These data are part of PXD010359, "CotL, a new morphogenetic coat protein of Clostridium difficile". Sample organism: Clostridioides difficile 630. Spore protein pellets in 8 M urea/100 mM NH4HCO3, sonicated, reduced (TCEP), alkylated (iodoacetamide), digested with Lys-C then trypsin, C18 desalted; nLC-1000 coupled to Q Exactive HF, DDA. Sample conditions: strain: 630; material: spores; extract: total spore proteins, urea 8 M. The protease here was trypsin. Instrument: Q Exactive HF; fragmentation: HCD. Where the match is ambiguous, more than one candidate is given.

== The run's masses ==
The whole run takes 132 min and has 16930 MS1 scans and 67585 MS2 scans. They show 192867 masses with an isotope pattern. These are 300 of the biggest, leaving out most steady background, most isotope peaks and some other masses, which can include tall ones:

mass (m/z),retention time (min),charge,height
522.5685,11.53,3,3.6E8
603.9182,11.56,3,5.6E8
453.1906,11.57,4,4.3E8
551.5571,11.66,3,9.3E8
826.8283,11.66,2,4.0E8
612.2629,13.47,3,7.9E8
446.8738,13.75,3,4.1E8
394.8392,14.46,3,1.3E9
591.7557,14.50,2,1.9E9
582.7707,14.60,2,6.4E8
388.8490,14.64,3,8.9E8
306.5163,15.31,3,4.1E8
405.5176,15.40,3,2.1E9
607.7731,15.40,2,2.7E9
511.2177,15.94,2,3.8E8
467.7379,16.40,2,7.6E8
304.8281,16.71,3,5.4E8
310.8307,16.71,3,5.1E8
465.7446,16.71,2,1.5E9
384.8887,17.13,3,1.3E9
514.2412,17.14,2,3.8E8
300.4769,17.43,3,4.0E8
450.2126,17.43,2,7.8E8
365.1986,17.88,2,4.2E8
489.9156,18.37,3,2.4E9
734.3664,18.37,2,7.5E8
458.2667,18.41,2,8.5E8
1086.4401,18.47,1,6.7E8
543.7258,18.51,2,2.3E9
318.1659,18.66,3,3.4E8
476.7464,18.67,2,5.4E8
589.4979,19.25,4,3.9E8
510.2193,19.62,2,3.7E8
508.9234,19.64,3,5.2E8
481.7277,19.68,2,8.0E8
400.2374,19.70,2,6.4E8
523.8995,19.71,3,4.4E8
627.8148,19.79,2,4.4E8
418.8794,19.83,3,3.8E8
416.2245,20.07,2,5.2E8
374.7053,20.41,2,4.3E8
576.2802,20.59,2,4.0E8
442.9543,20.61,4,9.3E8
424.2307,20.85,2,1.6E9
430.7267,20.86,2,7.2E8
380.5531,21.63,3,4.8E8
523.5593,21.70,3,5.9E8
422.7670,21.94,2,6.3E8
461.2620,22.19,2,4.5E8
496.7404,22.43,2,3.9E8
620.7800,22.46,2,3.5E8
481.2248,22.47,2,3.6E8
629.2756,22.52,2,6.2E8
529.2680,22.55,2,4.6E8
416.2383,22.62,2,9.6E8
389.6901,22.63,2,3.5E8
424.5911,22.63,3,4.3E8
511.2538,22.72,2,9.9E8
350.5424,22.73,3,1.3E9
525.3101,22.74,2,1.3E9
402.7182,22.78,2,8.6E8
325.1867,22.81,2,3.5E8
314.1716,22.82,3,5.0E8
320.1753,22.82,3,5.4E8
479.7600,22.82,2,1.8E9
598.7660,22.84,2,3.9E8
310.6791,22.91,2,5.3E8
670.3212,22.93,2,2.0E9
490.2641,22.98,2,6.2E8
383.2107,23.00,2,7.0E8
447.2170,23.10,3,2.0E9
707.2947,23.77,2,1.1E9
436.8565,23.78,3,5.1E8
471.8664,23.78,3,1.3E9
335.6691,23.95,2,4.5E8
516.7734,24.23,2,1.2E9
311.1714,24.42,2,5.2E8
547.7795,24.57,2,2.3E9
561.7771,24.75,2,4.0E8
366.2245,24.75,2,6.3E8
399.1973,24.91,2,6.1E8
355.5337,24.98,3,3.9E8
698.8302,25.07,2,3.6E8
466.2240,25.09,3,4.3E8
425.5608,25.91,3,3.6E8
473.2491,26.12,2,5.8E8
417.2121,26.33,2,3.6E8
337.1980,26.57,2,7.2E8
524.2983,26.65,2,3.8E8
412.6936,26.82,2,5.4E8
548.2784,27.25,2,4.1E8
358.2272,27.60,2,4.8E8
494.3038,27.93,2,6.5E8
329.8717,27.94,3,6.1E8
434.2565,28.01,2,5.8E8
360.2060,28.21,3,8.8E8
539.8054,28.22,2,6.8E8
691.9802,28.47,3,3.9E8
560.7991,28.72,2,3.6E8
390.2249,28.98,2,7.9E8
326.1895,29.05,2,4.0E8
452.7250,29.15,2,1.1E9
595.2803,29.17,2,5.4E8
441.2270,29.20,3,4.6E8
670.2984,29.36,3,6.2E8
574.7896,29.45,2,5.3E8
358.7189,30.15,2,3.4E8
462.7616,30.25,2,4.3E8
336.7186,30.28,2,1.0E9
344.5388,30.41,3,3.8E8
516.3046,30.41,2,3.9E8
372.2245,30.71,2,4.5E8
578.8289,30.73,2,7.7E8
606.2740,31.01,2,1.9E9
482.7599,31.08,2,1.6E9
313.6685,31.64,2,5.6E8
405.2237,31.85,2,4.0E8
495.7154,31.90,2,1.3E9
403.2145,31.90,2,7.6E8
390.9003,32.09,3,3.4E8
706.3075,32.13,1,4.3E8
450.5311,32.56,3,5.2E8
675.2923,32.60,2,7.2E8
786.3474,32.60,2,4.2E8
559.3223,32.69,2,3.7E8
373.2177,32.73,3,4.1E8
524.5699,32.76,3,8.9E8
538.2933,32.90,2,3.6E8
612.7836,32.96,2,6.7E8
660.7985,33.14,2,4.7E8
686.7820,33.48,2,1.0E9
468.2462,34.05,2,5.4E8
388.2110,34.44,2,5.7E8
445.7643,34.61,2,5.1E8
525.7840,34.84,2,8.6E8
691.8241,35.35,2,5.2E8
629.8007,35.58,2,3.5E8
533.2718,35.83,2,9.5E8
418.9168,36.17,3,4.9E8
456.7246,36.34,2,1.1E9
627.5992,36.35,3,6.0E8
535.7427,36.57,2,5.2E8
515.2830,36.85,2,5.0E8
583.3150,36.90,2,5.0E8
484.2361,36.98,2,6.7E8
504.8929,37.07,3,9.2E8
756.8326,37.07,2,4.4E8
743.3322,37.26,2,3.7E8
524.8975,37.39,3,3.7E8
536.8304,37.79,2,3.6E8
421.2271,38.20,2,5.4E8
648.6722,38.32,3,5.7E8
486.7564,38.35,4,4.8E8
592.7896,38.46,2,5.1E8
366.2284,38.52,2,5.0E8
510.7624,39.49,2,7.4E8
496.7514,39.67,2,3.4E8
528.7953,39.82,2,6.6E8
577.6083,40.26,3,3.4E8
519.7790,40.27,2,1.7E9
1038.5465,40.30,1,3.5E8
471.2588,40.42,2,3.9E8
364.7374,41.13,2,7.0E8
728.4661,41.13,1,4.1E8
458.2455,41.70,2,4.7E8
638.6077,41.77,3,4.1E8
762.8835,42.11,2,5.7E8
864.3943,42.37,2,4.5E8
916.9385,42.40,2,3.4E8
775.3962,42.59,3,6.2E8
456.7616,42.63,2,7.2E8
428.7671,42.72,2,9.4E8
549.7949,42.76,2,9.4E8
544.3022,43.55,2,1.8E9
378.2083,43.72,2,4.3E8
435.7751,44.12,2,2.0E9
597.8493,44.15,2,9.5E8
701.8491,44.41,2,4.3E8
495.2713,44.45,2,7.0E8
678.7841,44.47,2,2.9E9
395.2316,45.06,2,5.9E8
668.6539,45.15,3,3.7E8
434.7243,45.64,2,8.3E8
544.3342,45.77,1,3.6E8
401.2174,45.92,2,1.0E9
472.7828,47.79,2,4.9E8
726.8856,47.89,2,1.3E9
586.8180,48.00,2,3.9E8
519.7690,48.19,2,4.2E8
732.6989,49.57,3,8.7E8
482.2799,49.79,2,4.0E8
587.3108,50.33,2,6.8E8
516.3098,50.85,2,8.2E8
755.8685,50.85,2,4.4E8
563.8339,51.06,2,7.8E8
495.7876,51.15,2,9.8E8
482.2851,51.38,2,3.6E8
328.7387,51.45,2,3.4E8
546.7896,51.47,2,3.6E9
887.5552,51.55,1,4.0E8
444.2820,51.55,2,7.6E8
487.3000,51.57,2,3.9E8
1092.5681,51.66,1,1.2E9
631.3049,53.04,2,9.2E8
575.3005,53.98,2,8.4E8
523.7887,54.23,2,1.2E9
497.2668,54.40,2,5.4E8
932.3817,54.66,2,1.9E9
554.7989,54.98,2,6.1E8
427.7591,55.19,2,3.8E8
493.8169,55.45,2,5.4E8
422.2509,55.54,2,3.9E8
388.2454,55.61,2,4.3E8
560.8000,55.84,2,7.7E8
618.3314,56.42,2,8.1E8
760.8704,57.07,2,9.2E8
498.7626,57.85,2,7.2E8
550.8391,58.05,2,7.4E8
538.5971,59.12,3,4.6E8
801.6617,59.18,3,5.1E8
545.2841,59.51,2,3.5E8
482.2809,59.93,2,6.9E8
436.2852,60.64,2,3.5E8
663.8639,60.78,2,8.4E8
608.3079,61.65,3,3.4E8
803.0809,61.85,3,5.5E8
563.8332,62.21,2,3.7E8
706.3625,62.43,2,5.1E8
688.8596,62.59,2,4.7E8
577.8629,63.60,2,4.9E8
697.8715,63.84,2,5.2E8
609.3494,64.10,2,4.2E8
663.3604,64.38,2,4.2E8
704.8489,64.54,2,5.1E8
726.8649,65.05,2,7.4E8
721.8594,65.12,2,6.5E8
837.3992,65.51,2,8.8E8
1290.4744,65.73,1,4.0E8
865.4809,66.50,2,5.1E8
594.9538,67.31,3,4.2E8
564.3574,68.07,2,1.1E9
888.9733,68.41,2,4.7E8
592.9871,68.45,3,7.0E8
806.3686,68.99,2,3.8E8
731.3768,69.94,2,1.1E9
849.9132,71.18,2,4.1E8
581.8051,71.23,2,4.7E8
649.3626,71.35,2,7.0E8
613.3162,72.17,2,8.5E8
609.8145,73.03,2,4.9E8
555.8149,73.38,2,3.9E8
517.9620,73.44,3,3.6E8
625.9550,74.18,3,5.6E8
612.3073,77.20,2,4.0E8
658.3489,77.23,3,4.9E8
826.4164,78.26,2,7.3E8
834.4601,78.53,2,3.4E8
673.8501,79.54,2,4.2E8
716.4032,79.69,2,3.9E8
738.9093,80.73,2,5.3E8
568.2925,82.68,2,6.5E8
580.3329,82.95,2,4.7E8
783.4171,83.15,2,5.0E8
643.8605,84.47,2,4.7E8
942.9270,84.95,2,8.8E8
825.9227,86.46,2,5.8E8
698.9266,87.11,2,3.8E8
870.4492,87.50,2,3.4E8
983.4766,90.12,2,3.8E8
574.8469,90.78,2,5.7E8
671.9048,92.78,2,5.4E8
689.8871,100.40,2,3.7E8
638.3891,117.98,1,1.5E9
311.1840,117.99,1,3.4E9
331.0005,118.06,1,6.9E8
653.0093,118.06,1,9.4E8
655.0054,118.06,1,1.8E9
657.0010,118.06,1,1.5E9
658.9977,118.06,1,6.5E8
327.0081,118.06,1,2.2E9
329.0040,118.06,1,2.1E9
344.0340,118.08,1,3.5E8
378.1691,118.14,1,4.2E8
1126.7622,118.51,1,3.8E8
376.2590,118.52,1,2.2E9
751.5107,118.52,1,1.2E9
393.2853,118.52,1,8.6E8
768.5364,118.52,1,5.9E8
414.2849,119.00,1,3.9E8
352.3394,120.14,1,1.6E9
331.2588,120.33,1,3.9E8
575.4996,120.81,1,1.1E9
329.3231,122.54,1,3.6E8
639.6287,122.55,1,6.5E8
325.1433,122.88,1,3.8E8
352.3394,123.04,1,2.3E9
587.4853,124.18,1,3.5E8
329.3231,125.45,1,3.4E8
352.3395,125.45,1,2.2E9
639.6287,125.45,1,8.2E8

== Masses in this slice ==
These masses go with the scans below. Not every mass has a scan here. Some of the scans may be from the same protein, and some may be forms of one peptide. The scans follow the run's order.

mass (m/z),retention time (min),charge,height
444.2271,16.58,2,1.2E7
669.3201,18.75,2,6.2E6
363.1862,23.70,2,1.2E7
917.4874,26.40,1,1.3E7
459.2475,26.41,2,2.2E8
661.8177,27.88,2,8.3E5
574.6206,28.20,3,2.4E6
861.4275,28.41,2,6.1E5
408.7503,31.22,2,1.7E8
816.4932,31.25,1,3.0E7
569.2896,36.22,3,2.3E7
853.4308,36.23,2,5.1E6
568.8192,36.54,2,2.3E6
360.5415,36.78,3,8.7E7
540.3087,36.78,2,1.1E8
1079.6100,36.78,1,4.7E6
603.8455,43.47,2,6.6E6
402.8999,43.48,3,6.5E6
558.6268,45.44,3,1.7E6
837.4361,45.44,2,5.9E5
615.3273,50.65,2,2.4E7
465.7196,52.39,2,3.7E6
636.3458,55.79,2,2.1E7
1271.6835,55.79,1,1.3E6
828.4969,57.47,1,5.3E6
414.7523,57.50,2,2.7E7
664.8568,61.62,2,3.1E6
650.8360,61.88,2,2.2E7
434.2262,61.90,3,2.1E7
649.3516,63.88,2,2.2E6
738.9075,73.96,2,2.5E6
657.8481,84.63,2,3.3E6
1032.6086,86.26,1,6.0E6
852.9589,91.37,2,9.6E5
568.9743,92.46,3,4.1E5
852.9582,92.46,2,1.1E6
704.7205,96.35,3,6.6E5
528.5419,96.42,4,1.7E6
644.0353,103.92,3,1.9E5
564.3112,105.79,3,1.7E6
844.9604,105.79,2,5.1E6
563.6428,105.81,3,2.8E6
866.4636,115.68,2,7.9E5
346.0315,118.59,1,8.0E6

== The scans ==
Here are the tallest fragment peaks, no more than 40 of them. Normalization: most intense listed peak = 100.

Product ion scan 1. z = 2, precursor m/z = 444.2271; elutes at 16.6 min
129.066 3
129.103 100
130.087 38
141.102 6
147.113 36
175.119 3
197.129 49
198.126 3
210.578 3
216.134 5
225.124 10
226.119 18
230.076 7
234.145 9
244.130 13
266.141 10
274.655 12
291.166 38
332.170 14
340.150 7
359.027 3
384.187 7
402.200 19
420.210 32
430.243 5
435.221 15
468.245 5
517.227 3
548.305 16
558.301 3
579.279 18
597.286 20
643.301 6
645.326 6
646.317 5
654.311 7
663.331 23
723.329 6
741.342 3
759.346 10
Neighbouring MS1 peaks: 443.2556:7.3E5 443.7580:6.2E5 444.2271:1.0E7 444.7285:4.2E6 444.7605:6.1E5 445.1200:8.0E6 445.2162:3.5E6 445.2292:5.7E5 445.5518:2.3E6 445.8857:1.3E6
Call: (-17.03)-QLDKEGSK (confidence 99%)
From: Oxidoreductase (CD630_16230, Q186H7)
Peaks accounted for:
ion	m/z
y1-H2O	129.10
y1-NH3	130.09
y1	147.11
a2	197.13
y2-H2O	216.13
b2	225.12
y2	234.15
int. DK	244.13
y5-NH3(2+)	266.14
y5(2+)	274.66
y3	291.17
y6(2+)	332.17
b3	340.15
y4-H2O	402.20
y4	420.21
prec-H2O(2+)	435.22
b4	468.25
y5	548.31
b5-H2O	579.28
b5	597.29
y6-H2O	645.33
b6	654.31
y6	663.33
b7-H2O	723.33
b7	741.34

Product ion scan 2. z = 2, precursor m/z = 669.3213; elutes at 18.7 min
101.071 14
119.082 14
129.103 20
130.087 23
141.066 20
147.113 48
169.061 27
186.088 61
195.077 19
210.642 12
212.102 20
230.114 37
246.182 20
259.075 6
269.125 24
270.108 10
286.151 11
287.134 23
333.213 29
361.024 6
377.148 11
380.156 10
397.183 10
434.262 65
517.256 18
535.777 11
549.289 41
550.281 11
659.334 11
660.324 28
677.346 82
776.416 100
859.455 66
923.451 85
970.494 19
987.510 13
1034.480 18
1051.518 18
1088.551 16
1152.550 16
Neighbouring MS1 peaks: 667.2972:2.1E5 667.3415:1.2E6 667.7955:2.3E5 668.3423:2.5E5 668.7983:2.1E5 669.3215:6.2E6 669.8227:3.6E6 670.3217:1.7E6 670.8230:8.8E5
Call: ANTQM(+15.99)VQDTSVK (confidence 99%)
From: Oxidoreductase (CD630_16230, Q186H7)
Peaks accounted for:
ion	m/z
immonium Q	101.07
y1-H2O	129.10
y1-NH3	130.09
y1	147.11
b2-NH3	169.06
b2	186.09
int. TQ-H2O	212.10
int. TQ	230.11
y2	246.18
b3-H2O	269.13
b3-NH3	270.11
b3	287.13
y3	333.21
int. TQM(+15.99)	377.15
b4-H2O	397.18
y4	434.26
y9-H2O(2+)	517.26
y5	549.29
y6-H2O	659.33
y6	677.35
y7	776.42
y8-CH4SO	859.46
y8	923.45
y9-CH4SO	987.51
y9-NH3	1034.48
y9	1051.52
y10	1152.55

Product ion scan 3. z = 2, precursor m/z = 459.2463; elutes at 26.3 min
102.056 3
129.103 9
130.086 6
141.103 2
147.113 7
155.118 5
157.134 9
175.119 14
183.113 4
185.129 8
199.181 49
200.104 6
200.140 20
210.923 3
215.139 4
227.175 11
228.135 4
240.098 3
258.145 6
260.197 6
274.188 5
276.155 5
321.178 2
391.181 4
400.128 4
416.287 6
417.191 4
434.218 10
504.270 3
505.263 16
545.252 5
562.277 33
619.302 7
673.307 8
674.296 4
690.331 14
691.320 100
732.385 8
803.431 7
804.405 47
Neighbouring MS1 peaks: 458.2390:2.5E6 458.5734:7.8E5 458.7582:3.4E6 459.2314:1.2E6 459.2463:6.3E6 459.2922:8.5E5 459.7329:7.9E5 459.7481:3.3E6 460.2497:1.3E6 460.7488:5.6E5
Call: ILEQC(+57.02)VR (confidence 99%)
From: Oxidoreductase (CD630_16230, Q186H7)
Peaks accounted for:
ion	m/z
immonium E	102.06
y1	175.12
a2	199.18
b2	227.18
y2	274.19
y3-NH3	417.19
y3	434.22
y4-NH3	545.25
y4	562.28
y5-H2O	673.31
y5-NH3	674.30
y5	691.32
y6	804.41

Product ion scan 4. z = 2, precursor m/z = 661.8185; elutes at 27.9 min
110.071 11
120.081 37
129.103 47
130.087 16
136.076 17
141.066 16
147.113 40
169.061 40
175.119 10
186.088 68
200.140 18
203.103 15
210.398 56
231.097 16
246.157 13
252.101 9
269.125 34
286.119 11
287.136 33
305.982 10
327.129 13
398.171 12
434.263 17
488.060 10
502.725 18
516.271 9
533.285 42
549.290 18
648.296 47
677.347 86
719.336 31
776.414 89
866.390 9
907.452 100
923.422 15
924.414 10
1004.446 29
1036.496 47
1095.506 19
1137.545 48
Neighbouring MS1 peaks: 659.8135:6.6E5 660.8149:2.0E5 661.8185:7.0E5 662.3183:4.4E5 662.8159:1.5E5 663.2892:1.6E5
Relative to scan 2, the neutral mass is about 15.01 Da lighter. Recurring here: that scan's b2, b3, y1, y4, y5, y6 and y7. Moved by the same mass: scan 2's y9 to 1036.50, y10 to 1137.55.
Call: ANTQ(+0.98)MVQDTSVK (confidence 99%)
From: Oxidoreductase (CD630_16230, Q186H7)
Peaks accounted for:
ion	m/z
y1-H2O	129.10
y1-NH3	130.09
y1	147.11
b2-NH3	169.06
b2	186.09
int. TQ(+0.98)-CO	203.10
int. TQ(+0.98)	231.10
b3-H2O	269.13
b3	287.14
b4-H2O	398.17
y4	434.26
y5	549.29
y6	677.35
y7	776.41
y8	907.45
y9	1036.50
y10	1137.55

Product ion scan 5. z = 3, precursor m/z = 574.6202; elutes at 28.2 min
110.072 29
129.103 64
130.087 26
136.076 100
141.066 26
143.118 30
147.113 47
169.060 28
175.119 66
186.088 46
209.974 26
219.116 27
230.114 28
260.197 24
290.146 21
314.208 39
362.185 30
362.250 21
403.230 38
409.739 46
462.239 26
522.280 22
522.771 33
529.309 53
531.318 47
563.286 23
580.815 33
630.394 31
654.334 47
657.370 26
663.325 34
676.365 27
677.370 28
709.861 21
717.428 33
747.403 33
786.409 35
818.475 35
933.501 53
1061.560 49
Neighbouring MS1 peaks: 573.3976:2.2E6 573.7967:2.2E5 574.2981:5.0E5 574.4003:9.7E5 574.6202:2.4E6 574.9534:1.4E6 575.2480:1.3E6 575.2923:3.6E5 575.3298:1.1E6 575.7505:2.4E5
Compared with scan 2, the neutral mass is about 384.21 Da heavier. Shared peaks include that scan's b2. Moved by the same mass: that scan's y2 to 630.39 (y5 here), y3 to 717.43 (y6 here), y4 to 818.48 (y7 here), y5 to 933.50 (y8 here), y6 to 1061.56 (y9 here).
Call: ANTQM(+15.99)VQDTSVKIDR (confidence 99%)
From: Oxidoreductase (CD630_16230, Q186H7)
Peaks accounted for:
ion	m/z
b2-NH3	169.06
y1	175.12
b2	186.09
int. TQ	230.11
y2	290.15
y3	403.23
y7(2+)	409.74
y9-H2O(2+)	522.28
y9-NH3(2+)	522.77
y10(2+)	580.82
y5	630.39
y11(2+)	654.33
y6	717.43
y7	818.48
y8	933.50
y9	1061.56

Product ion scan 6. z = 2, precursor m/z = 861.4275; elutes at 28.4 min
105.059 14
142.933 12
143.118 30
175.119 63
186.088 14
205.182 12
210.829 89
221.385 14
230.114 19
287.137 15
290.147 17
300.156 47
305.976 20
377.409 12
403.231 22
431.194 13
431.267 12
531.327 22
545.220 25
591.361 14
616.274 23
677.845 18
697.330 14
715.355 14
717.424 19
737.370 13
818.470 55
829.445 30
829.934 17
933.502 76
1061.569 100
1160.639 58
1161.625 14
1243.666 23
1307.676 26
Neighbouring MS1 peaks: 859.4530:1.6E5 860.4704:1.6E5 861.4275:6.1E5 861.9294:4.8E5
Same neutral mass as scan 5, in a different charge state and at about the same time. The peaks in common include that scan's b2, y1, y2, y3, y6, y7, y8 and y9.
Call: ANTQM(+15.99)VQDTSVKIDR (confidence 99%)
From: Oxidoreductase (CD630_16230, Q186H7)
Peaks accounted for:
ion	m/z
y1	175.12
b2	186.09
int. TQ	230.11
b3	287.14
y2	290.15
y3	403.23
y4	531.33
y6	717.42
y7	818.47
y8	933.50
y9	1061.57
y10	1160.64
y11-CH4SO	1243.67
y11	1307.68

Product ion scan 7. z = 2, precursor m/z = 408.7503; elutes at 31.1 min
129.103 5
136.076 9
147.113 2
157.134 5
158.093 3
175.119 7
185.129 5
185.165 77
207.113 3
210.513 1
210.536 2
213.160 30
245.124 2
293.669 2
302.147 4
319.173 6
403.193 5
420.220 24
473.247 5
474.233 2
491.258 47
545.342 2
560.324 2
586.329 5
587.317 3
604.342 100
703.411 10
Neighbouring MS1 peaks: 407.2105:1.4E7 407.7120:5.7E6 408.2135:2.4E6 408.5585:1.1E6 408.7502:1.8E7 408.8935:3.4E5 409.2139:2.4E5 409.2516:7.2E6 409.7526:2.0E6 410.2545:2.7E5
Call: LVIATGSR (confidence 99%)
From: Oxidoreductase (CD630_16230, Q186H7)
Peaks accounted for:
ion	m/z
int. IA-CO	157.13
y1-NH3	158.09
y1	175.12
int. IA	185.13
a2	185.17
b2	213.16
y2-NH3	245.12
y6-H2O(2+)	293.67
y3-NH3	302.15
y3	319.17
y4-NH3	403.19
y4	420.22
y5-H2O	473.25
y5-NH3	474.23
y5	491.26
y6-H2O	586.33
y6-NH3	587.32
y6	604.34
y7	703.41

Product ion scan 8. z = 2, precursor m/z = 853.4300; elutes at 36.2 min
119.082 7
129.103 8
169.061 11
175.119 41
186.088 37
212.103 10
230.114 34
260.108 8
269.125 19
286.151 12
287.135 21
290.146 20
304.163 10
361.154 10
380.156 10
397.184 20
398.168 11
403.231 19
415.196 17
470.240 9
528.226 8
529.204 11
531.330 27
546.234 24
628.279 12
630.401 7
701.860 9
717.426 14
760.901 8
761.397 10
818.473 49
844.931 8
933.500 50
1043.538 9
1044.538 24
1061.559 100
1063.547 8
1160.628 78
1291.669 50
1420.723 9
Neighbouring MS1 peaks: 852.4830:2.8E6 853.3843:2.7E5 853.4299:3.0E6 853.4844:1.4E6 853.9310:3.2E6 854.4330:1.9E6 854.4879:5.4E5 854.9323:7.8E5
Relative to scan 5, the neutral mass is about 15.99 Da lighter. Shared peaks include that scan's y1, y2, y3, y5, y6, y7, y8 and y9.
Call: ANTQMVQDTSVKIDR (confidence 99%)
From: Oxidoreductase (CD630_16230, Q186H7)
Peaks accounted for:
ion	m/z
b2-NH3	169.06
y1	175.12
b2	186.09
int. TQ-H2O	212.10
int. TQ	230.11
int. QM	260.11
b3-H2O	269.13
b3	287.14
y2	290.15
int. TQM	361.15
b4-H2O	397.18
b4-NH3	398.17
y3	403.23
b4	415.20
b5-H2O	528.23
b5-NH3	529.20
y4	531.33
b5	546.23
b6-NH3	628.28
y5	630.40
y12-NH3(2+)	701.86
y6	717.43
y7	818.47
y8	933.50
y9-NH3	1044.54
y9	1061.56
y10	1160.63
y11	1291.67

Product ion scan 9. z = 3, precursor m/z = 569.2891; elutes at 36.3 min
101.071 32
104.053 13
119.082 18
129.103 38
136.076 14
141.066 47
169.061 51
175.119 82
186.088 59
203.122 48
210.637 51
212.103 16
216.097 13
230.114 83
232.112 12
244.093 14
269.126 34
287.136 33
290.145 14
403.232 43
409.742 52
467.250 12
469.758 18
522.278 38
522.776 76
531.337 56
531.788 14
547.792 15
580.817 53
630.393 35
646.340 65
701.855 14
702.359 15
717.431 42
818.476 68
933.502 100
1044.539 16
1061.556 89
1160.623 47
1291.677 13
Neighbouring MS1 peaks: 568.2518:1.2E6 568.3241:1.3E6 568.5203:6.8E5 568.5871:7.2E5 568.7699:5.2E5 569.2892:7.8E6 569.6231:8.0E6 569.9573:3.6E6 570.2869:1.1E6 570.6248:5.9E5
The same neutral mass as scan 8, at another charge and at about the same time. Recurring here: scan 8's y3, y5, y6, y7, y8, y9, y10 and y11.
Call: ANTQMVQDTSVKIDR (confidence 99%)
From: Oxidoreductase (CD630_16230, Q186H7)
Peaks accounted for:
ion	m/z
immonium Q	101.07
immonium M	104.05
b2-NH3	169.06
y1	175.12
b2	186.09
int. TQ-H2O	212.10
int. NT	216.10
int. TQ	230.11
int. QD	244.09
b3-H2O	269.13
b3	287.14
y2	290.15
y3	403.23
y7(2+)	409.74
y8(2+)	467.25
y9-H2O(2+)	522.28
y9-NH3(2+)	522.78
y10(2+)	580.82
y5	630.39
y11(2+)	646.34
y12-NH3(2+)	701.86
y12-NH3(2+) isotope	702.36
y6	717.43
y7	818.48
y8	933.50
y9-NH3	1044.54
y9	1061.56
y10	1160.62
y11	1291.68

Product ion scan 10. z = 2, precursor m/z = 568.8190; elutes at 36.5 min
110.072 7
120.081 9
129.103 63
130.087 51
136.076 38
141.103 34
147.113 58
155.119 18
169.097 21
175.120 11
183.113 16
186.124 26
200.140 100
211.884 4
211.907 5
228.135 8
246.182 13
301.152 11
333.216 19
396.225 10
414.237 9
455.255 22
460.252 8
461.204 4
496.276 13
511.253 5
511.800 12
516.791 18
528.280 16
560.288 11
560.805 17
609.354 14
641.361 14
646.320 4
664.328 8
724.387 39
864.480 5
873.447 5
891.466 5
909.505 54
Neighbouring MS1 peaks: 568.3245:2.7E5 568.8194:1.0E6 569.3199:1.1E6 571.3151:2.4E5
Call: NIK(+57.02)DLYSVK (confidence 75%)
From: Oxidoreductase (CD630_16230, Q186H7), if the peptide is right
Peaks accounted for:
ion	m/z
y1-H2O	129.10
y1-NH3	130.09
immonium Y	136.08
y1	147.11
a2	200.14
b2	228.14
y2	246.18
int. K(+57.02)D	301.15
y3	333.22
b3-NH3	396.23
int. IK(+57.02)D	414.24
y7(2+)	455.26
y4	496.28
b4-NH3	511.25
y8(2+)	511.80
b4	528.28
y5	609.35
b5	641.36
y6	724.39
b7-H2O	873.45
b7	891.47
y7	909.51

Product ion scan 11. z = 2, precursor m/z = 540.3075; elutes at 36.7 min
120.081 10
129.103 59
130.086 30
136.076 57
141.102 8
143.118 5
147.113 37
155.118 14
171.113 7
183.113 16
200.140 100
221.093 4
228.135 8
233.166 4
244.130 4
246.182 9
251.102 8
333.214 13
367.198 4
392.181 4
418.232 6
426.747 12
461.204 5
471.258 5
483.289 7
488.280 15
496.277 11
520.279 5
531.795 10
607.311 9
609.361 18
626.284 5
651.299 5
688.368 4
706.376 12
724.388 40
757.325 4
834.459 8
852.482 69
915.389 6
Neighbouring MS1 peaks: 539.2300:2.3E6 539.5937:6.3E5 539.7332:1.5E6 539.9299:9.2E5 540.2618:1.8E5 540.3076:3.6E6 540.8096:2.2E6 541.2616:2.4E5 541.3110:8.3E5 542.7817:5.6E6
Call: NIKDLYSVK (confidence 99%)
From: Oxidoreductase (CD630_16230, Q186H7)
Peaks accounted for:
ion	m/z
y1-H2O	129.10
y1-NH3	130.09
immonium Y	136.08
y1	147.11
a2	200.14
b2	228.14
int. KD	244.13
y2	246.18
int. YS	251.10
y3	333.21
int. DLY	392.18
y7-NH3(2+)	418.23
y7(2+)	426.75
b4	471.26
y8(2+)	483.29
y4	496.28
int. KDLY	520.28
prec-NH3(2+)	531.80
y5	609.36
y6-H2O	706.38
y6	724.39
y7	852.48

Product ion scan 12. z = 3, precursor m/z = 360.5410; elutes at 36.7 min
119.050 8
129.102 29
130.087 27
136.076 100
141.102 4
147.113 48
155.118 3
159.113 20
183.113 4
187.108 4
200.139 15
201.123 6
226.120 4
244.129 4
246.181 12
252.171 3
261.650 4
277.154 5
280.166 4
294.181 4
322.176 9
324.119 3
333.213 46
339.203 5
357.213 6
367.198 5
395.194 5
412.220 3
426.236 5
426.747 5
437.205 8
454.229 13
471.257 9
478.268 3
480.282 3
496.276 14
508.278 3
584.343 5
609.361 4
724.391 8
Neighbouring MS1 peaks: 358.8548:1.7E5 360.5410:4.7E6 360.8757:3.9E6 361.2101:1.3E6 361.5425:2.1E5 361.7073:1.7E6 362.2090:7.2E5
The same neutral mass as scan 11, at another charge and at about the same time. Shared peaks include that scan's b4, y1, y2, y3, y4, y5, y6 and y7(2+).
Call: NIKDLYSVK (confidence 99%)
From: Oxidoreductase (CD630_16230, Q186H7)
Peaks accounted for:
ion	m/z
y1-H2O	129.10
y1-NH3	130.09
immonium Y	136.08
y1	147.11
int. SV-CO	159.11
int. SV	187.11
a2	200.14
int. KD	244.13
y2	246.18
int. LY	277.15
y3	333.21
b3-NH3	339.20
int. IKD	357.21
y7(2+)	426.75
b4-NH3	454.23
b4	471.26
y4-H2O	478.27
y4	496.28
b5	584.34
y5	609.36
y6	724.39

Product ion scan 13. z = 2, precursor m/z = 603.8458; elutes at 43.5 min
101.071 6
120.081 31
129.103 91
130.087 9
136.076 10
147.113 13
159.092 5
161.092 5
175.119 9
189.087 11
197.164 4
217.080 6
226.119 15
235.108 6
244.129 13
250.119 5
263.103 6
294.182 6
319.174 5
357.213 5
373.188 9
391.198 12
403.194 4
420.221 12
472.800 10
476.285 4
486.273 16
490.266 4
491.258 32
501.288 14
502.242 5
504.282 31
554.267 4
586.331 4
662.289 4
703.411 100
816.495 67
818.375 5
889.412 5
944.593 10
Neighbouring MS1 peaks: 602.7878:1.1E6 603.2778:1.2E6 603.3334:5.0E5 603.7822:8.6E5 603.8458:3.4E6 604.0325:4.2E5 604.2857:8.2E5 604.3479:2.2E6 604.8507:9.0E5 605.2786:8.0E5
Compared with scan 7, this peptide measures about 390.19 Da heavier. Shared peaks include that scan's y1, y3, y4, y5 and y7.
Call: FDKLVIATGSR (confidence 99%)
From: Oxidoreductase (CD630_16230, Q186H7)
Peaks accounted for:
ion	m/z
immonium F	120.08
y1	175.12
a2	235.11
int. DK	244.13
b2	263.10
y3	319.17
int. DKL	357.21
b3-H2O	373.19
b3	391.20
y4-NH3	403.19
y4	420.22
y9(2+)	472.80
a4	476.29
b4-H2O	486.27
y5	491.26
b4	504.28
y7	703.41
y8	816.50
y9	944.59

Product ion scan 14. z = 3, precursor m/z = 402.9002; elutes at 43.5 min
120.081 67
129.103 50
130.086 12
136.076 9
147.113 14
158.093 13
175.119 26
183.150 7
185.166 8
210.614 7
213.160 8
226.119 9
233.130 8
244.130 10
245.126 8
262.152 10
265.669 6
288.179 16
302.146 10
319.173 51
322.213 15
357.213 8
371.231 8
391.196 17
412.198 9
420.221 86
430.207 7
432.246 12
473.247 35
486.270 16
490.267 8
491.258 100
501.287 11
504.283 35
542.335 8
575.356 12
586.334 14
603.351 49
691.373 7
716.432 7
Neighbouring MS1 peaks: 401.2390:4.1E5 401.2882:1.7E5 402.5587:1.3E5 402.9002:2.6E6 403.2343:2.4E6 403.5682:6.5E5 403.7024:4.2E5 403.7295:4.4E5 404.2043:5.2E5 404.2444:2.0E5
The same neutral mass as scan 13, in a different charge state and at about the same time. Recurring here: scan 13's b3, b4, y1, y3, y4 and y5.
Call: FDKLVIATGSR (confidence 99%)
From: Oxidoreductase (CD630_16230, Q186H7)
Peaks accounted for:
ion	m/z
immonium F	120.08
y1-NH3	158.09
y1	175.12
int. LV-CO	185.17
y4(2+)	210.61
int. LV	213.16
b4-NH3(2+)	244.13
y2-NH3	245.13
y2	262.15
y3-NH3	302.15
y3	319.17
int. DKL	357.21
b3	391.20
y4	420.22
y5-H2O	473.25
b4-H2O	486.27
y5	491.26
b4	504.28
a5	575.36
b5	603.35
b6	716.43

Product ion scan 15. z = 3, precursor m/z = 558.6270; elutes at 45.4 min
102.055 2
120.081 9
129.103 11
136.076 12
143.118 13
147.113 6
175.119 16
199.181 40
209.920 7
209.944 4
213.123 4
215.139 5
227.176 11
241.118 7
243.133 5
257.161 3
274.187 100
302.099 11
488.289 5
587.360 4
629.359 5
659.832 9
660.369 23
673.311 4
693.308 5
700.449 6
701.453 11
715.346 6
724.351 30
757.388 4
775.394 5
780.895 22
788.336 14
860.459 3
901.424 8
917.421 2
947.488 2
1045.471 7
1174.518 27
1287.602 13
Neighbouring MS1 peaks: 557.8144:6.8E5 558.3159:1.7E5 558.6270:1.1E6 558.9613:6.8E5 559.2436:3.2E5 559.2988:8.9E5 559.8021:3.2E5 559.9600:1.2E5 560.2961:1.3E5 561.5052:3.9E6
Against scan 3, this peptide measures about 756.38 Da heavier. The peaks in common include that scan's b2, y1 and y2.
Call: ILEQC(+57.02)VRDTGIDVR (confidence 98%)
From: Oxidoreductase (CD630_16230, Q186H7)
Peaks accounted for:
ion	m/z
immonium E	102.06
y1	175.12
a2	199.18
int. LE-CO	215.14
b2	227.18
int. LE	243.13
y2-NH3	257.16
y2	274.19
y11(2+)	659.83
y6	660.37
y12-H2O(2+)	715.35
y12(2+)	724.35
y7-H2O	757.39
y7	775.39
y13(2+)	780.90

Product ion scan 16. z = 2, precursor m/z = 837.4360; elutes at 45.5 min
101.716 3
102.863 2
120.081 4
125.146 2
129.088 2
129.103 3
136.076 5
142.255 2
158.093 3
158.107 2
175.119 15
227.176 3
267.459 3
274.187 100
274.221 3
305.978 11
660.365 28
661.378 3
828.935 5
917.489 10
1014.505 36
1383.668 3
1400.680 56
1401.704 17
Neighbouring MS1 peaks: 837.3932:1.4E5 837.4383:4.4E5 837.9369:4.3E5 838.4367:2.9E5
The same neutral mass as scan 15, in a different charge state and at about the same time. The peaks in common include that scan's b2, y1, y2 and y6.
Call: ILEQC(+57.02)VRDTGIDVR (confidence 90%)
From: Oxidoreductase (CD630_16230, Q186H7)
Peaks accounted for:
ion	m/z
y1-NH3	158.09
y1	175.12
b2	227.18
y2	274.19
y6	660.37
prec-NH3(2+)	828.94
b8	1014.51
b12-NH3	1383.67
b12	1400.68

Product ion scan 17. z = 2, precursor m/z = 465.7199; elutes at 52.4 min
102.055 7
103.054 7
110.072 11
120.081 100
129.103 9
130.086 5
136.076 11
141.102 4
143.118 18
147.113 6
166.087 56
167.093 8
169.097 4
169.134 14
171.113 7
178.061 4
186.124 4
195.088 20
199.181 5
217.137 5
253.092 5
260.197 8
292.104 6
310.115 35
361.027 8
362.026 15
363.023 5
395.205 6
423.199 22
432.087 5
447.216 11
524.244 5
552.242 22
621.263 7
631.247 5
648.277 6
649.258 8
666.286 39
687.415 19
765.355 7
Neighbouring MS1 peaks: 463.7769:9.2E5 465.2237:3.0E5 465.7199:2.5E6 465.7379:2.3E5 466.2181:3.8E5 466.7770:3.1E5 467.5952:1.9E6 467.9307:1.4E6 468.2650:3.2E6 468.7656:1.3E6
Call: GHDLENVF (confidence 99%)
From: Oxidoreductase (CD630_16230, Q186H7)
Peaks accounted for:
ion	m/z
immonium E	102.06
immonium H	110.07
immonium F	120.08
y1	166.09
a2	167.09
b2	195.09
int. HD	253.09
b3-H2O	292.10
b3	310.12
a4	395.21
b4	423.20
a5	524.24
b5	552.24
b6-H2O	648.28
b6-NH3	649.26
b6	666.29
b7	765.36

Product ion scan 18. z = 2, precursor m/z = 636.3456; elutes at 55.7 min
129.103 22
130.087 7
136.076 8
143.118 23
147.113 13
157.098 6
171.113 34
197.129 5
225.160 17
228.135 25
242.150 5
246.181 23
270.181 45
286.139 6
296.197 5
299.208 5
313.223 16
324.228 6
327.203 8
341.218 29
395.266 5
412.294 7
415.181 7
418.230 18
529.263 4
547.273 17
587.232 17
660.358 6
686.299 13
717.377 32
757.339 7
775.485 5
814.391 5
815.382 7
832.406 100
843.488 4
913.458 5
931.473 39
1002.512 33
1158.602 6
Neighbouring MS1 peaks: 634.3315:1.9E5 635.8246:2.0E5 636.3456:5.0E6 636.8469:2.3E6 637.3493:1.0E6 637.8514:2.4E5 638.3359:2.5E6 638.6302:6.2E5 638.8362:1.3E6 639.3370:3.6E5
Call: LGVAVDGIEGDVK (confidence 99%)
From: Oxidoreductase (CD630_16230, Q186H7)
Peaks accounted for:
ion	m/z
y1-H2O	129.10
y1-NH3	130.09
a2	143.12
y1	147.11
int. GV	157.10
b2	171.11
int. GVA	228.14
y2	246.18
b3	270.18
int. AVD	286.14
a4	313.22
int. GVAV	327.20
b4	341.22
int. DGIE	415.18
y4	418.23
y5-H2O	529.26
y5	547.27
y6	660.36
y7	717.38
y8-H2O	814.39
y8-NH3	815.38
y8	832.41
y9-H2O	913.46
y9	931.47
y10	1002.51
y12	1158.60

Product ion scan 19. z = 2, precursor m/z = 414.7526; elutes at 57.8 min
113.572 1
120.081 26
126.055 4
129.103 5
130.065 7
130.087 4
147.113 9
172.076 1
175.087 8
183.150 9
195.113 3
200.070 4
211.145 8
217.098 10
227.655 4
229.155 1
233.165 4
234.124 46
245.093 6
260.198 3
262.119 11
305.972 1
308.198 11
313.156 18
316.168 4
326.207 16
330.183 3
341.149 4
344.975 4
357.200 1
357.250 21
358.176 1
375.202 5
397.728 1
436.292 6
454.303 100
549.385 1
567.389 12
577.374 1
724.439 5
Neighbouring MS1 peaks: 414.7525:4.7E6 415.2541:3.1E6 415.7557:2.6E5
Call: NFIPPIK (confidence 99%)
From: Oxidoreductase (CD630_16230, Q186H7)
Peaks accounted for:
ion	m/z
immonium F	120.08
y1-H2O	129.10
y1-NH3	130.09
y1	147.11
int. IP-CO	183.15
int. PP	195.11
int. IP	211.15
y4(2+)	227.66
a2	234.12
b2-NH3	245.09
y2	260.20
b2	262.12
int. IPP	308.20
y3	357.25
b3-NH3	358.18
b3	375.20
y4-H2O	436.29
y4	454.30
y5	567.39

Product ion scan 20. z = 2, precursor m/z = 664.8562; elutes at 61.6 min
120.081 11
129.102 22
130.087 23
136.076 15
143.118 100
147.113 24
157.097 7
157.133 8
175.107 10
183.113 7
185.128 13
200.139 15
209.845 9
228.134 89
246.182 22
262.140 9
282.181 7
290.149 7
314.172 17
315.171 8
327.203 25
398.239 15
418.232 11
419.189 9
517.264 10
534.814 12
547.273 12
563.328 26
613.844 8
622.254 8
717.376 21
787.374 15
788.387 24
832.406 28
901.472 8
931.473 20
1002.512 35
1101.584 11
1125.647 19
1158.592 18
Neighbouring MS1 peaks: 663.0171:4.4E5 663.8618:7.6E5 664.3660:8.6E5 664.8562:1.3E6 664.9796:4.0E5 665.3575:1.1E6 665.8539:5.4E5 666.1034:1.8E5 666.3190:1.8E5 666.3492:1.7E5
Compared with scan 18, the neutral mass is about 57.02 Da heavier. Shared peaks include that scan's y2, y4, y5, y7, y8, y9, y10 and y12. Moved by the same mass: scan 18's b2 to 228.13, b3 to 327.20, b4 to 398.24.
Call: (+57.02)-LGVAVDGIEGDVK (confidence 85%)
From: Oxidoreductase (CD630_16230, Q186H7)
Peaks accounted for:
ion	m/z
y1-H2O	129.10
y1-NH3	130.09
a1	143.12
y1	147.11
int. GV	157.10
a2	200.14
b2	228.13
y2	246.18
b3	327.20
b4	398.24
y4	418.23
y5	547.27
y7	717.38
y8	832.41
y9	931.47
y10	1002.51
y11	1101.58
y12	1158.59

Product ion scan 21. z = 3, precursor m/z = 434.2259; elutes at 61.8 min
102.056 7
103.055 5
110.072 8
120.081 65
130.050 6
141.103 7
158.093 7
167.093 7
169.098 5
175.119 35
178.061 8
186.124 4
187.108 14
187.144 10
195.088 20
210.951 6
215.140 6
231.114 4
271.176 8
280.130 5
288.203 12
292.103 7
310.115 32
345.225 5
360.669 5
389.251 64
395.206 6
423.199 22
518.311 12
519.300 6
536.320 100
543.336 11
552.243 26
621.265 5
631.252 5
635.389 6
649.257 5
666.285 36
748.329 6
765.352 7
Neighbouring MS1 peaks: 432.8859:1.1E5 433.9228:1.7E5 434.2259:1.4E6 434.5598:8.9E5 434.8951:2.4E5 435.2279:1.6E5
Relative to scan 17, the neutral mass is about 370.23 Da heavier. Recurring here: scan 17's b2, b3, b4, b5, b6 and b7. Shifted by that mass: that scan's y1 to 536.32 (y4 here).
Call: GHDLENVFTLR (confidence 99%)
From: Oxidoreductase (CD630_16230, Q186H7)
Peaks accounted for:
ion	m/z
immonium E	102.06
immonium H	110.07
immonium F	120.08
y1-NH3	158.09
a2	167.09
y1	175.12
y3-H2O(2+)	186.12
int. TL-CO	187.14
b2	195.09
int. TL	215.14
y2-NH3	271.18
y2	288.20
b3-H2O	292.10
b3	310.12
y3	389.25
a4	395.21
b4	423.20
y4-H2O	518.31
y4	536.32
b5	552.24
y5	635.39
b6-NH3	649.26
b6	666.29
b7-NH3	748.33
b7	765.35

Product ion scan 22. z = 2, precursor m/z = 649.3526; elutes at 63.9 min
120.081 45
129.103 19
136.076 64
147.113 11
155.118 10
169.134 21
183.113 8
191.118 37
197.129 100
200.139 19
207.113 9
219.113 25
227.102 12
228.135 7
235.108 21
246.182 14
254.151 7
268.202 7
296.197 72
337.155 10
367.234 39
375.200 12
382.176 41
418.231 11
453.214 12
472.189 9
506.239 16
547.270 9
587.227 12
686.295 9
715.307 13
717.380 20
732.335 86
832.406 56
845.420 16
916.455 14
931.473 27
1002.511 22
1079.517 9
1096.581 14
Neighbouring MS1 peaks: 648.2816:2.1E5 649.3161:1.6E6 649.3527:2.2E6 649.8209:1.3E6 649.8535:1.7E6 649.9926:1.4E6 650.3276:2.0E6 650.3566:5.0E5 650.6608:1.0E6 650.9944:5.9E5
Against scan 18, the neutral mass is about 26.01 Da heavier. Recurring here: that scan's y1, y2, y4, y5, y7, y8, y9 and y10. Moved by the same mass: scan 18's b2 to 197.13, b3 to 296.20, b4 to 367.23.
Call: (+26.02)-LGVAVDGIEGDVK (confidence 90%)
From: Oxidoreductase (CD630_16230, Q186H7)
Peaks accounted for:
ion	m/z
y1-H2O	129.10
y1	147.11
a2	169.13
b2	197.13
int. GVA	228.14
y2	246.18
a3	268.20
b3	296.20
b4	367.23
y4	418.23
y5	547.27
y7	717.38
y8	832.41
y9	931.47
y10	1002.51

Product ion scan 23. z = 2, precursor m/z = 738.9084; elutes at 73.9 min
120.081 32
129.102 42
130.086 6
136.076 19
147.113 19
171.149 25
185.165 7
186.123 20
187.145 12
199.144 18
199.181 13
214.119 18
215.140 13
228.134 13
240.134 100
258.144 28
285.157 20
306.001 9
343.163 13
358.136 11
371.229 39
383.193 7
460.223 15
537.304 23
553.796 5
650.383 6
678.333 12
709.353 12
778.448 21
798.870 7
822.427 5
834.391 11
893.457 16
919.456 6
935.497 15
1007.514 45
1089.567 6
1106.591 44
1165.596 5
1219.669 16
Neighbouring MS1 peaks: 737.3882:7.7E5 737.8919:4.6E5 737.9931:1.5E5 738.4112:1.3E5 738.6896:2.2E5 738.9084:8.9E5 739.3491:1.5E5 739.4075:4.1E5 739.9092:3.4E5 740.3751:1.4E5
Call: (+43.01)-TIIVNDGAIKFDK (confidence 85%)
From: Oxidoreductase (CD630_16230, Q186H7)
Peaks accounted for:
ion	m/z
immonium F	120.08
y1-H2O	129.10
y1-NH3	130.09
y1	147.11
int. VN-CO	186.12
int. VN	214.12
b2-H2O	240.13
b2	258.14
int. NDGA	358.14
b3	371.23
y4	537.30
y10(2+)	553.80
y5	650.38
y7	778.45
y8	893.46
y9	1007.51
y10-NH3	1089.57
y10	1106.59
y11	1219.67

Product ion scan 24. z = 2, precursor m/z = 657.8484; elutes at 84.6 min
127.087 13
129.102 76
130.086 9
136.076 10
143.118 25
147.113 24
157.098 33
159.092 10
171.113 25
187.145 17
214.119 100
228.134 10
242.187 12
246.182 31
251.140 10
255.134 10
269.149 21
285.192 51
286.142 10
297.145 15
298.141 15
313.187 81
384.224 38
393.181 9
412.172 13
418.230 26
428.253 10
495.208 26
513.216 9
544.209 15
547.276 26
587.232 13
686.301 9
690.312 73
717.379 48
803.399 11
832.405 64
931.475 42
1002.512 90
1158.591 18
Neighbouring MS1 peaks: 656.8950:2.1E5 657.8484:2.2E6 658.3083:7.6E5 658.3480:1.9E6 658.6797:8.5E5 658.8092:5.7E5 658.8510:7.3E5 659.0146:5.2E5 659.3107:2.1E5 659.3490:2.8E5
Relative to scan 20, this peptide measures about 14.02 Da lighter. The peaks in common include scan 20's y2, y4, y5, y7, y8, y9, y10 and y12. Moved by the same mass: scan 20's b2 to 214.12, b3 to 313.19, b4 to 384.22.
Call: (+43.01)-LGVAVDGIEGDVK (confidence 90%)
From: Oxidoreductase (CD630_16230, Q186H7)
Peaks accounted for:
ion	m/z
a1	129.10
y1-NH3	130.09
int. VA-CO	143.12
y1	147.11
b1	157.10
int. VA	171.11
b2	214.12
int. GVA	228.13
y2	246.18
a3	285.19
int. AVD	286.14
b3	313.19
b4	384.22
y4	418.23
y5	547.28
y7	717.38
y8	832.41
y9	931.48
y10	1002.51
y12	1158.59

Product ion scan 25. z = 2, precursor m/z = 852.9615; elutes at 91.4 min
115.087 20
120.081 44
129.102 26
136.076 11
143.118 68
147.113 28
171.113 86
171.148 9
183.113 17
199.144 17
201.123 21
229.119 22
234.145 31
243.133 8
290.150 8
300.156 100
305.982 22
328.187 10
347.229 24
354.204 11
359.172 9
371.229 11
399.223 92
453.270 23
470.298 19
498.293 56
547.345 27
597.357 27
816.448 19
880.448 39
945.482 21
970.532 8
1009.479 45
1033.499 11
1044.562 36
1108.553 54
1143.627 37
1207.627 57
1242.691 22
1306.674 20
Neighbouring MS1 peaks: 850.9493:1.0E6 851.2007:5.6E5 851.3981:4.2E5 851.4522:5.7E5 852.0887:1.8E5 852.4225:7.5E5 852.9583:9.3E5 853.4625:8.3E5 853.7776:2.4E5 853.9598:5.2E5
Call: GLEVVVVEAM(+15.99)DSILSK (confidence 99%)
From: Oxidoreductase (CD630_16230, Q186H7)
Peaks accounted for:
ion	m/z
y1-H2O	129.10
a2	143.12
y1	147.11
b2	171.11
int. VV-CO	171.15
int. SI-H2O	183.11
int. VV	199.14
int. SI	201.12
int. EV	229.12
y2	234.15
int. LE	243.13
b3	300.16
int. EVV	328.19
y3	347.23
a4	371.23
b4	399.22
a5	470.30
b5	498.29
y5	547.35
b6	597.36
y8-CH4SO	816.45
y8	880.45
y9	1009.48
y10-CH4SO	1044.56
y10	1108.55
y11-CH4SO	1143.63
y11	1207.63
y12-CH4SO	1242.69
y12	1306.67

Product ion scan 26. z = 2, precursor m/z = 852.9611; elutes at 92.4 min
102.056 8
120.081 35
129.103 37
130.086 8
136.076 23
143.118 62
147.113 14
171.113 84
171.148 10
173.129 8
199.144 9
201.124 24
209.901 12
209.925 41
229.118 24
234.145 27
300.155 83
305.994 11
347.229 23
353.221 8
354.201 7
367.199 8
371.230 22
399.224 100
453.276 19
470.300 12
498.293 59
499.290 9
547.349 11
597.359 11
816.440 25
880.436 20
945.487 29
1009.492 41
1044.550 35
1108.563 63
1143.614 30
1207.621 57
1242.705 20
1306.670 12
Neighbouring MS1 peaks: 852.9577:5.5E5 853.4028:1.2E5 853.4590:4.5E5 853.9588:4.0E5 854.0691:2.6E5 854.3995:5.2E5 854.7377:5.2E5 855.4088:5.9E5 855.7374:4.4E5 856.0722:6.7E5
The same precursor as scan 25. Shared peaks include that scan's y1, y2, y3, y5, y8, y9, y10 and y11.
Call: GLEVVVVEAM(+15.99)DSILSK (confidence 99%)
From: Oxidoreductase (CD630_16230, Q186H7)
Peaks accounted for:
ion	m/z
immonium E	102.06
y1-H2O	129.10
y1-NH3	130.09
a2	143.12
y1	147.11
b2	171.11
int. VV-CO	171.15
int. SI-CO	173.13
int. VV	199.14
int. SI	201.12
int. EV	229.12
y2	234.15
b3	300.16
y3	347.23
a4	371.23
b4	399.22
a5	470.30
b5	498.29
y5	547.35
b6	597.36
y8	880.44
y9-CH4SO	945.49
y9	1009.49
y10	1108.56
y11	1207.62

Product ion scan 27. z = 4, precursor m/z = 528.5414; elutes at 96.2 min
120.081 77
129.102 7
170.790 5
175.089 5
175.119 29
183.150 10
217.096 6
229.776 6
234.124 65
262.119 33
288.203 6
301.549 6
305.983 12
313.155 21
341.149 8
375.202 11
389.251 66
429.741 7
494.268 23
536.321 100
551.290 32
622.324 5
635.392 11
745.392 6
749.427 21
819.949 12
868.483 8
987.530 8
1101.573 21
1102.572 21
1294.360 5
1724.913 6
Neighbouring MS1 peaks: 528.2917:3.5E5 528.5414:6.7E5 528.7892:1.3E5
Call: NFIPPIKGHDLENVFTLR as its M+1 isotope (confidence 99%)
From: Oxidoreductase (CD630_16230, Q186H7)
Peaks accounted for:
ion	m/z
immonium F	120.08
y1	175.12
a2	234.12
b2	262.12
y2	288.20
b3	375.20
y3	389.25
b9-NH3(2+)	494.27
y4	536.32
b5-H2O	551.29
y10(2+)	622.32
y5	635.39
y6	749.43
y14(2+)	819.95
y15(2+)	868.48
b9-NH3	987.53
b10-H2O	1101.57
b10-NH3	1102.57

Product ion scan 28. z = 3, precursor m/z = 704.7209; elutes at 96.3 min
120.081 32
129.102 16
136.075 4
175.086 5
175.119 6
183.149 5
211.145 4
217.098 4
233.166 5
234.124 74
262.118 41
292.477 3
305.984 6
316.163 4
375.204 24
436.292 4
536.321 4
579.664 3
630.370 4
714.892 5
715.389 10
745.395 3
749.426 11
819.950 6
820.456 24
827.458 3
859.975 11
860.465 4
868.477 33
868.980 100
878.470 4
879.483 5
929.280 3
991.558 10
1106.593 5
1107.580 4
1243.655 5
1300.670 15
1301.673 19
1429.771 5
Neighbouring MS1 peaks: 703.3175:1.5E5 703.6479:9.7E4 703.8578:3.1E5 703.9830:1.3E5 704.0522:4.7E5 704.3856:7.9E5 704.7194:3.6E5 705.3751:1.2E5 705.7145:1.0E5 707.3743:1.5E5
Call: NFIPPIKGHDLENVFTLR as its M+2 isotope (confidence 99%)
From: Oxidoreductase (CD630_16230, Q186H7)
Peaks accounted for:
ion	m/z
immonium F	120.08
y1	175.12
int. IP-CO	183.15
int. IP	211.15
a2	234.12
b2	262.12
b3	375.20
int. PPIK	436.29
y4	536.32
int. PPIKGH	630.37
y12(2+)	714.89
y12(2+) isotope	715.39
y6	749.43
y14(2+)	819.95
y14(2+) isotope	820.46
y15-NH3(2+)	859.98
y7-H2O	860.47
y15(2+)	868.48
y15(2+) isotope	868.98
y7	878.47
y8	991.56
y9	1106.59
y10	1243.66
y11	1300.67
y11 isotope	1301.67

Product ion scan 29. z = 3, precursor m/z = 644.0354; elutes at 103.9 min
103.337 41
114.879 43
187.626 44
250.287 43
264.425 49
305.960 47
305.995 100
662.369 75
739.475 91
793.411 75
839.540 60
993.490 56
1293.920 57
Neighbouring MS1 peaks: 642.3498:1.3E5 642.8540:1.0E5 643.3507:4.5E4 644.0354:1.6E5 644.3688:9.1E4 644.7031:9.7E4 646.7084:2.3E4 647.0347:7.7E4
Call: LKGLEVVVVEAMDSILSK (confidence 60%)
From: Oxidoreductase (CD630_16230, Q186H7), if the peptide is right
Peaks accounted for:
ion	m/z
y6	662.37
b7	739.48
y7	793.41
y9	993.49

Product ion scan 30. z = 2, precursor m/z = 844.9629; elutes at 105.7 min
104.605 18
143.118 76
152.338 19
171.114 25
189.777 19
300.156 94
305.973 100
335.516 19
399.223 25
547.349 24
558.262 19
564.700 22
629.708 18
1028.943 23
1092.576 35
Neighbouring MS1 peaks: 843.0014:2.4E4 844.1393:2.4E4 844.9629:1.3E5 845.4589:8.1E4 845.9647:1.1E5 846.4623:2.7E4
Relative to scan 26, the neutral mass is about 16.00 Da lighter. Recurring here: scan 26's b2, b3, b4 and y5. Moved by the same mass: that scan's y10 to 1092.58.
Call: GLEVVVVEAMDSILSK (confidence 90%)
From: Oxidoreductase (CD630_16230, Q186H7)
Peaks accounted for:
ion	m/z
a2	143.12
b2	171.11
b3	300.16
b4	399.22
y5	547.35
y10	1092.58

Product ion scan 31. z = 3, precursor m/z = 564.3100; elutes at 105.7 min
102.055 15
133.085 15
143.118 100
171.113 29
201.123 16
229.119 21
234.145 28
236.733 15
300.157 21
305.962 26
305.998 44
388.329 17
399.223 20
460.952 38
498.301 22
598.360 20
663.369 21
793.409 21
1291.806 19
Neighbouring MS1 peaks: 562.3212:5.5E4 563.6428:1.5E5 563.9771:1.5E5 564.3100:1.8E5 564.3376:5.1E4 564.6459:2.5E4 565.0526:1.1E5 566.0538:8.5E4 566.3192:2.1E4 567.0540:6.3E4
Call: GLEVVVVEAMDSILSK as its M+2 isotope (confidence 90%)
From: Oxidoreductase (CD630_16230, Q186H7)
Peaks accounted for:
ion	m/z
immonium E	102.06
a2	143.12
b2	171.11
int. SI	201.12
int. EV	229.12
y2	234.15
b3	300.16
b4	399.22
b5	498.30
y7	793.41

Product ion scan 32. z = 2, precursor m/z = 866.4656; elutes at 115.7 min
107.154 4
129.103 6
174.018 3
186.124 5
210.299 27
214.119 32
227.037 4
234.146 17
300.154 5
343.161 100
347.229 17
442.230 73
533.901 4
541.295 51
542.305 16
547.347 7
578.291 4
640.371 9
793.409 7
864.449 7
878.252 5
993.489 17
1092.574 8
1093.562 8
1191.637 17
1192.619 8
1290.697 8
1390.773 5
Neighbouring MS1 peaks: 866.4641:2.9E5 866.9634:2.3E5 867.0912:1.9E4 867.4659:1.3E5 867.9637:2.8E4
Relative to scan 30, this peptide measures about 43.01 Da heavier. The peaks in common include that scan's y5 and y10. Shifted by that mass: that scan's b2 to 214.12, b3 to 343.16, b4 to 442.23.
Call: (+43.01)-GLEVVVVEAMDSILSK (confidence 90%)
From: Oxidoreductase (CD630_16230, Q186H7)
Peaks accounted for:
ion	m/z
y1-H2O	129.10
a2	186.12
b2	214.12
y2	234.15
int. VEA	300.15
b3	343.16
y3	347.23
b4	442.23
b5	541.30
y5	547.35
b6	640.37
y7	793.41
y8	864.45
y9	993.49
y10	1092.57
y11	1191.64
y12	1290.70

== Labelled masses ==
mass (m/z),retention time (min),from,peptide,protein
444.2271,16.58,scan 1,(-17.03)-QLDKEGSK,Oxidoreductase (Q186H7)
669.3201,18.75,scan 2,ANTQM(+15.99)VQDTSVK,Oxidoreductase (Q186H7)
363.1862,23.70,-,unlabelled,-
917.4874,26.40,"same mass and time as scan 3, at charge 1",ILEQC(+57.02)VR,Oxidoreductase (Q186H7)
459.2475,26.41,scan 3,ILEQC(+57.02)VR,Oxidoreductase (Q186H7)
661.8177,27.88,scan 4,ANTQ(+0.98)MVQDTSVK,Oxidoreductase (Q186H7)
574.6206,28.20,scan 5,ANTQM(+15.99)VQDTSVKIDR,Oxidoreductase (Q186H7)
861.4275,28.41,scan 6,ANTQM(+15.99)VQDTSVKIDR,Oxidoreductase (Q186H7)
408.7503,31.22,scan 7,LVIATGSR,Oxidoreductase (Q186H7)
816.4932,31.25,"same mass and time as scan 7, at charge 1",LVIATGSR,Oxidoreductase (Q186H7)
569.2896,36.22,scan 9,ANTQMVQDTSVKIDR,Oxidoreductase (Q186H7)
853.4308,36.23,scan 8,ANTQMVQDTSVKIDR,Oxidoreductase (Q186H7)
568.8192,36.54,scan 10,NIK(+57.02)DLYSVK (uncertain),"Oxidoreductase (Q186H7), if the peptide is right"
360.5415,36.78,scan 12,NIKDLYSVK,Oxidoreductase (Q186H7)
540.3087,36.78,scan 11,NIKDLYSVK,Oxidoreductase (Q186H7)
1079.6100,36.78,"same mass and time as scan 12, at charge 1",NIKDLYSVK,Oxidoreductase (Q186H7)
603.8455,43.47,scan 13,FDKLVIATGSR,Oxidoreductase (Q186H7)
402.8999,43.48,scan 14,FDKLVIATGSR,Oxidoreductase (Q186H7)
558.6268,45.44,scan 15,ILEQC(+57.02)VRDTGIDVR,Oxidoreductase (Q186H7)
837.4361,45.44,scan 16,ILEQC(+57.02)VRDTGIDVR,Oxidoreductase (Q186H7)
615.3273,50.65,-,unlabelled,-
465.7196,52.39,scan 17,GHDLENVF,Oxidoreductase (Q186H7)
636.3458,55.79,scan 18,LGVAVDGIEGDVK,Oxidoreductase (Q186H7)
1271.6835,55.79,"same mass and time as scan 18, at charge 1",LGVAVDGIEGDVK,Oxidoreductase (Q186H7)
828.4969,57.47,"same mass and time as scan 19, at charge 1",NFIPPIK,Oxidoreductase (Q186H7)
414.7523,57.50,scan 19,NFIPPIK,Oxidoreductase (Q186H7)
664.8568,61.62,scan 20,(+57.02)-LGVAVDGIEGDVK,Oxidoreductase (Q186H7)
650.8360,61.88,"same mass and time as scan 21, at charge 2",GHDLENVFTLR,Oxidoreductase (Q186H7)
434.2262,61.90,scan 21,GHDLENVFTLR,Oxidoreductase (Q186H7)
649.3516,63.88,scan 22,(+26.02)-LGVAVDGIEGDVK,Oxidoreductase (Q186H7)
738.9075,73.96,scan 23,(+43.01)-TIIVNDGAIKFDK,Oxidoreductase (Q186H7)
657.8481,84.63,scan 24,(+43.01)-LGVAVDGIEGDVK,Oxidoreductase (Q186H7)
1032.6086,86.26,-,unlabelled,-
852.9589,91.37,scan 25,GLEVVVVEAM(+15.99)DSILSK,Oxidoreductase (Q186H7)
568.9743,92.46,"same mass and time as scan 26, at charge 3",GLEVVVVEAM(+15.99)DSILSK,Oxidoreductase (Q186H7)
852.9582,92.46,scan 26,GLEVVVVEAM(+15.99)DSILSK,Oxidoreductase (Q186H7)
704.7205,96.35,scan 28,NFIPPIKGHDLENVFTLR as its M+2 isotope,Oxidoreductase (Q186H7)
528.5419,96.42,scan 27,NFIPPIKGHDLENVFTLR as its M+1 isotope,Oxidoreductase (Q186H7)
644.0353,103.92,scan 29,LKGLEVVVVEAMDSILSK (uncertain),"Oxidoreductase (Q186H7), if the peptide is right"
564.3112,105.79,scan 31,GLEVVVVEAMDSILSK as its M+2 isotope,Oxidoreductase (Q186H7)
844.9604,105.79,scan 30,GLEVVVVEAMDSILSK,Oxidoreductase (Q186H7)
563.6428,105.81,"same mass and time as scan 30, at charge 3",GLEVVVVEAMDSILSK,Oxidoreductase (Q186H7)
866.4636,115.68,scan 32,(+43.01)-GLEVVVVEAMDSILSK,Oxidoreductase (Q186H7)
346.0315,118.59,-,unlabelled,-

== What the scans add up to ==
- Scans 1, 2, 3, 4, 5, 6, 7, 8, 9, 11, 12, 13, 14, 15, 16, 17, 18, 19, 20, 21, 22, 23, 24, 25, 26, 27, 28, 30, 31 and 32: 15 peptides of Oxidoreductase (CD630_16230, Q186H7). These scans cover residues 542-589, 618-668 and 693-707 of its 843 residues. Scans 10 and 29 may belong here too.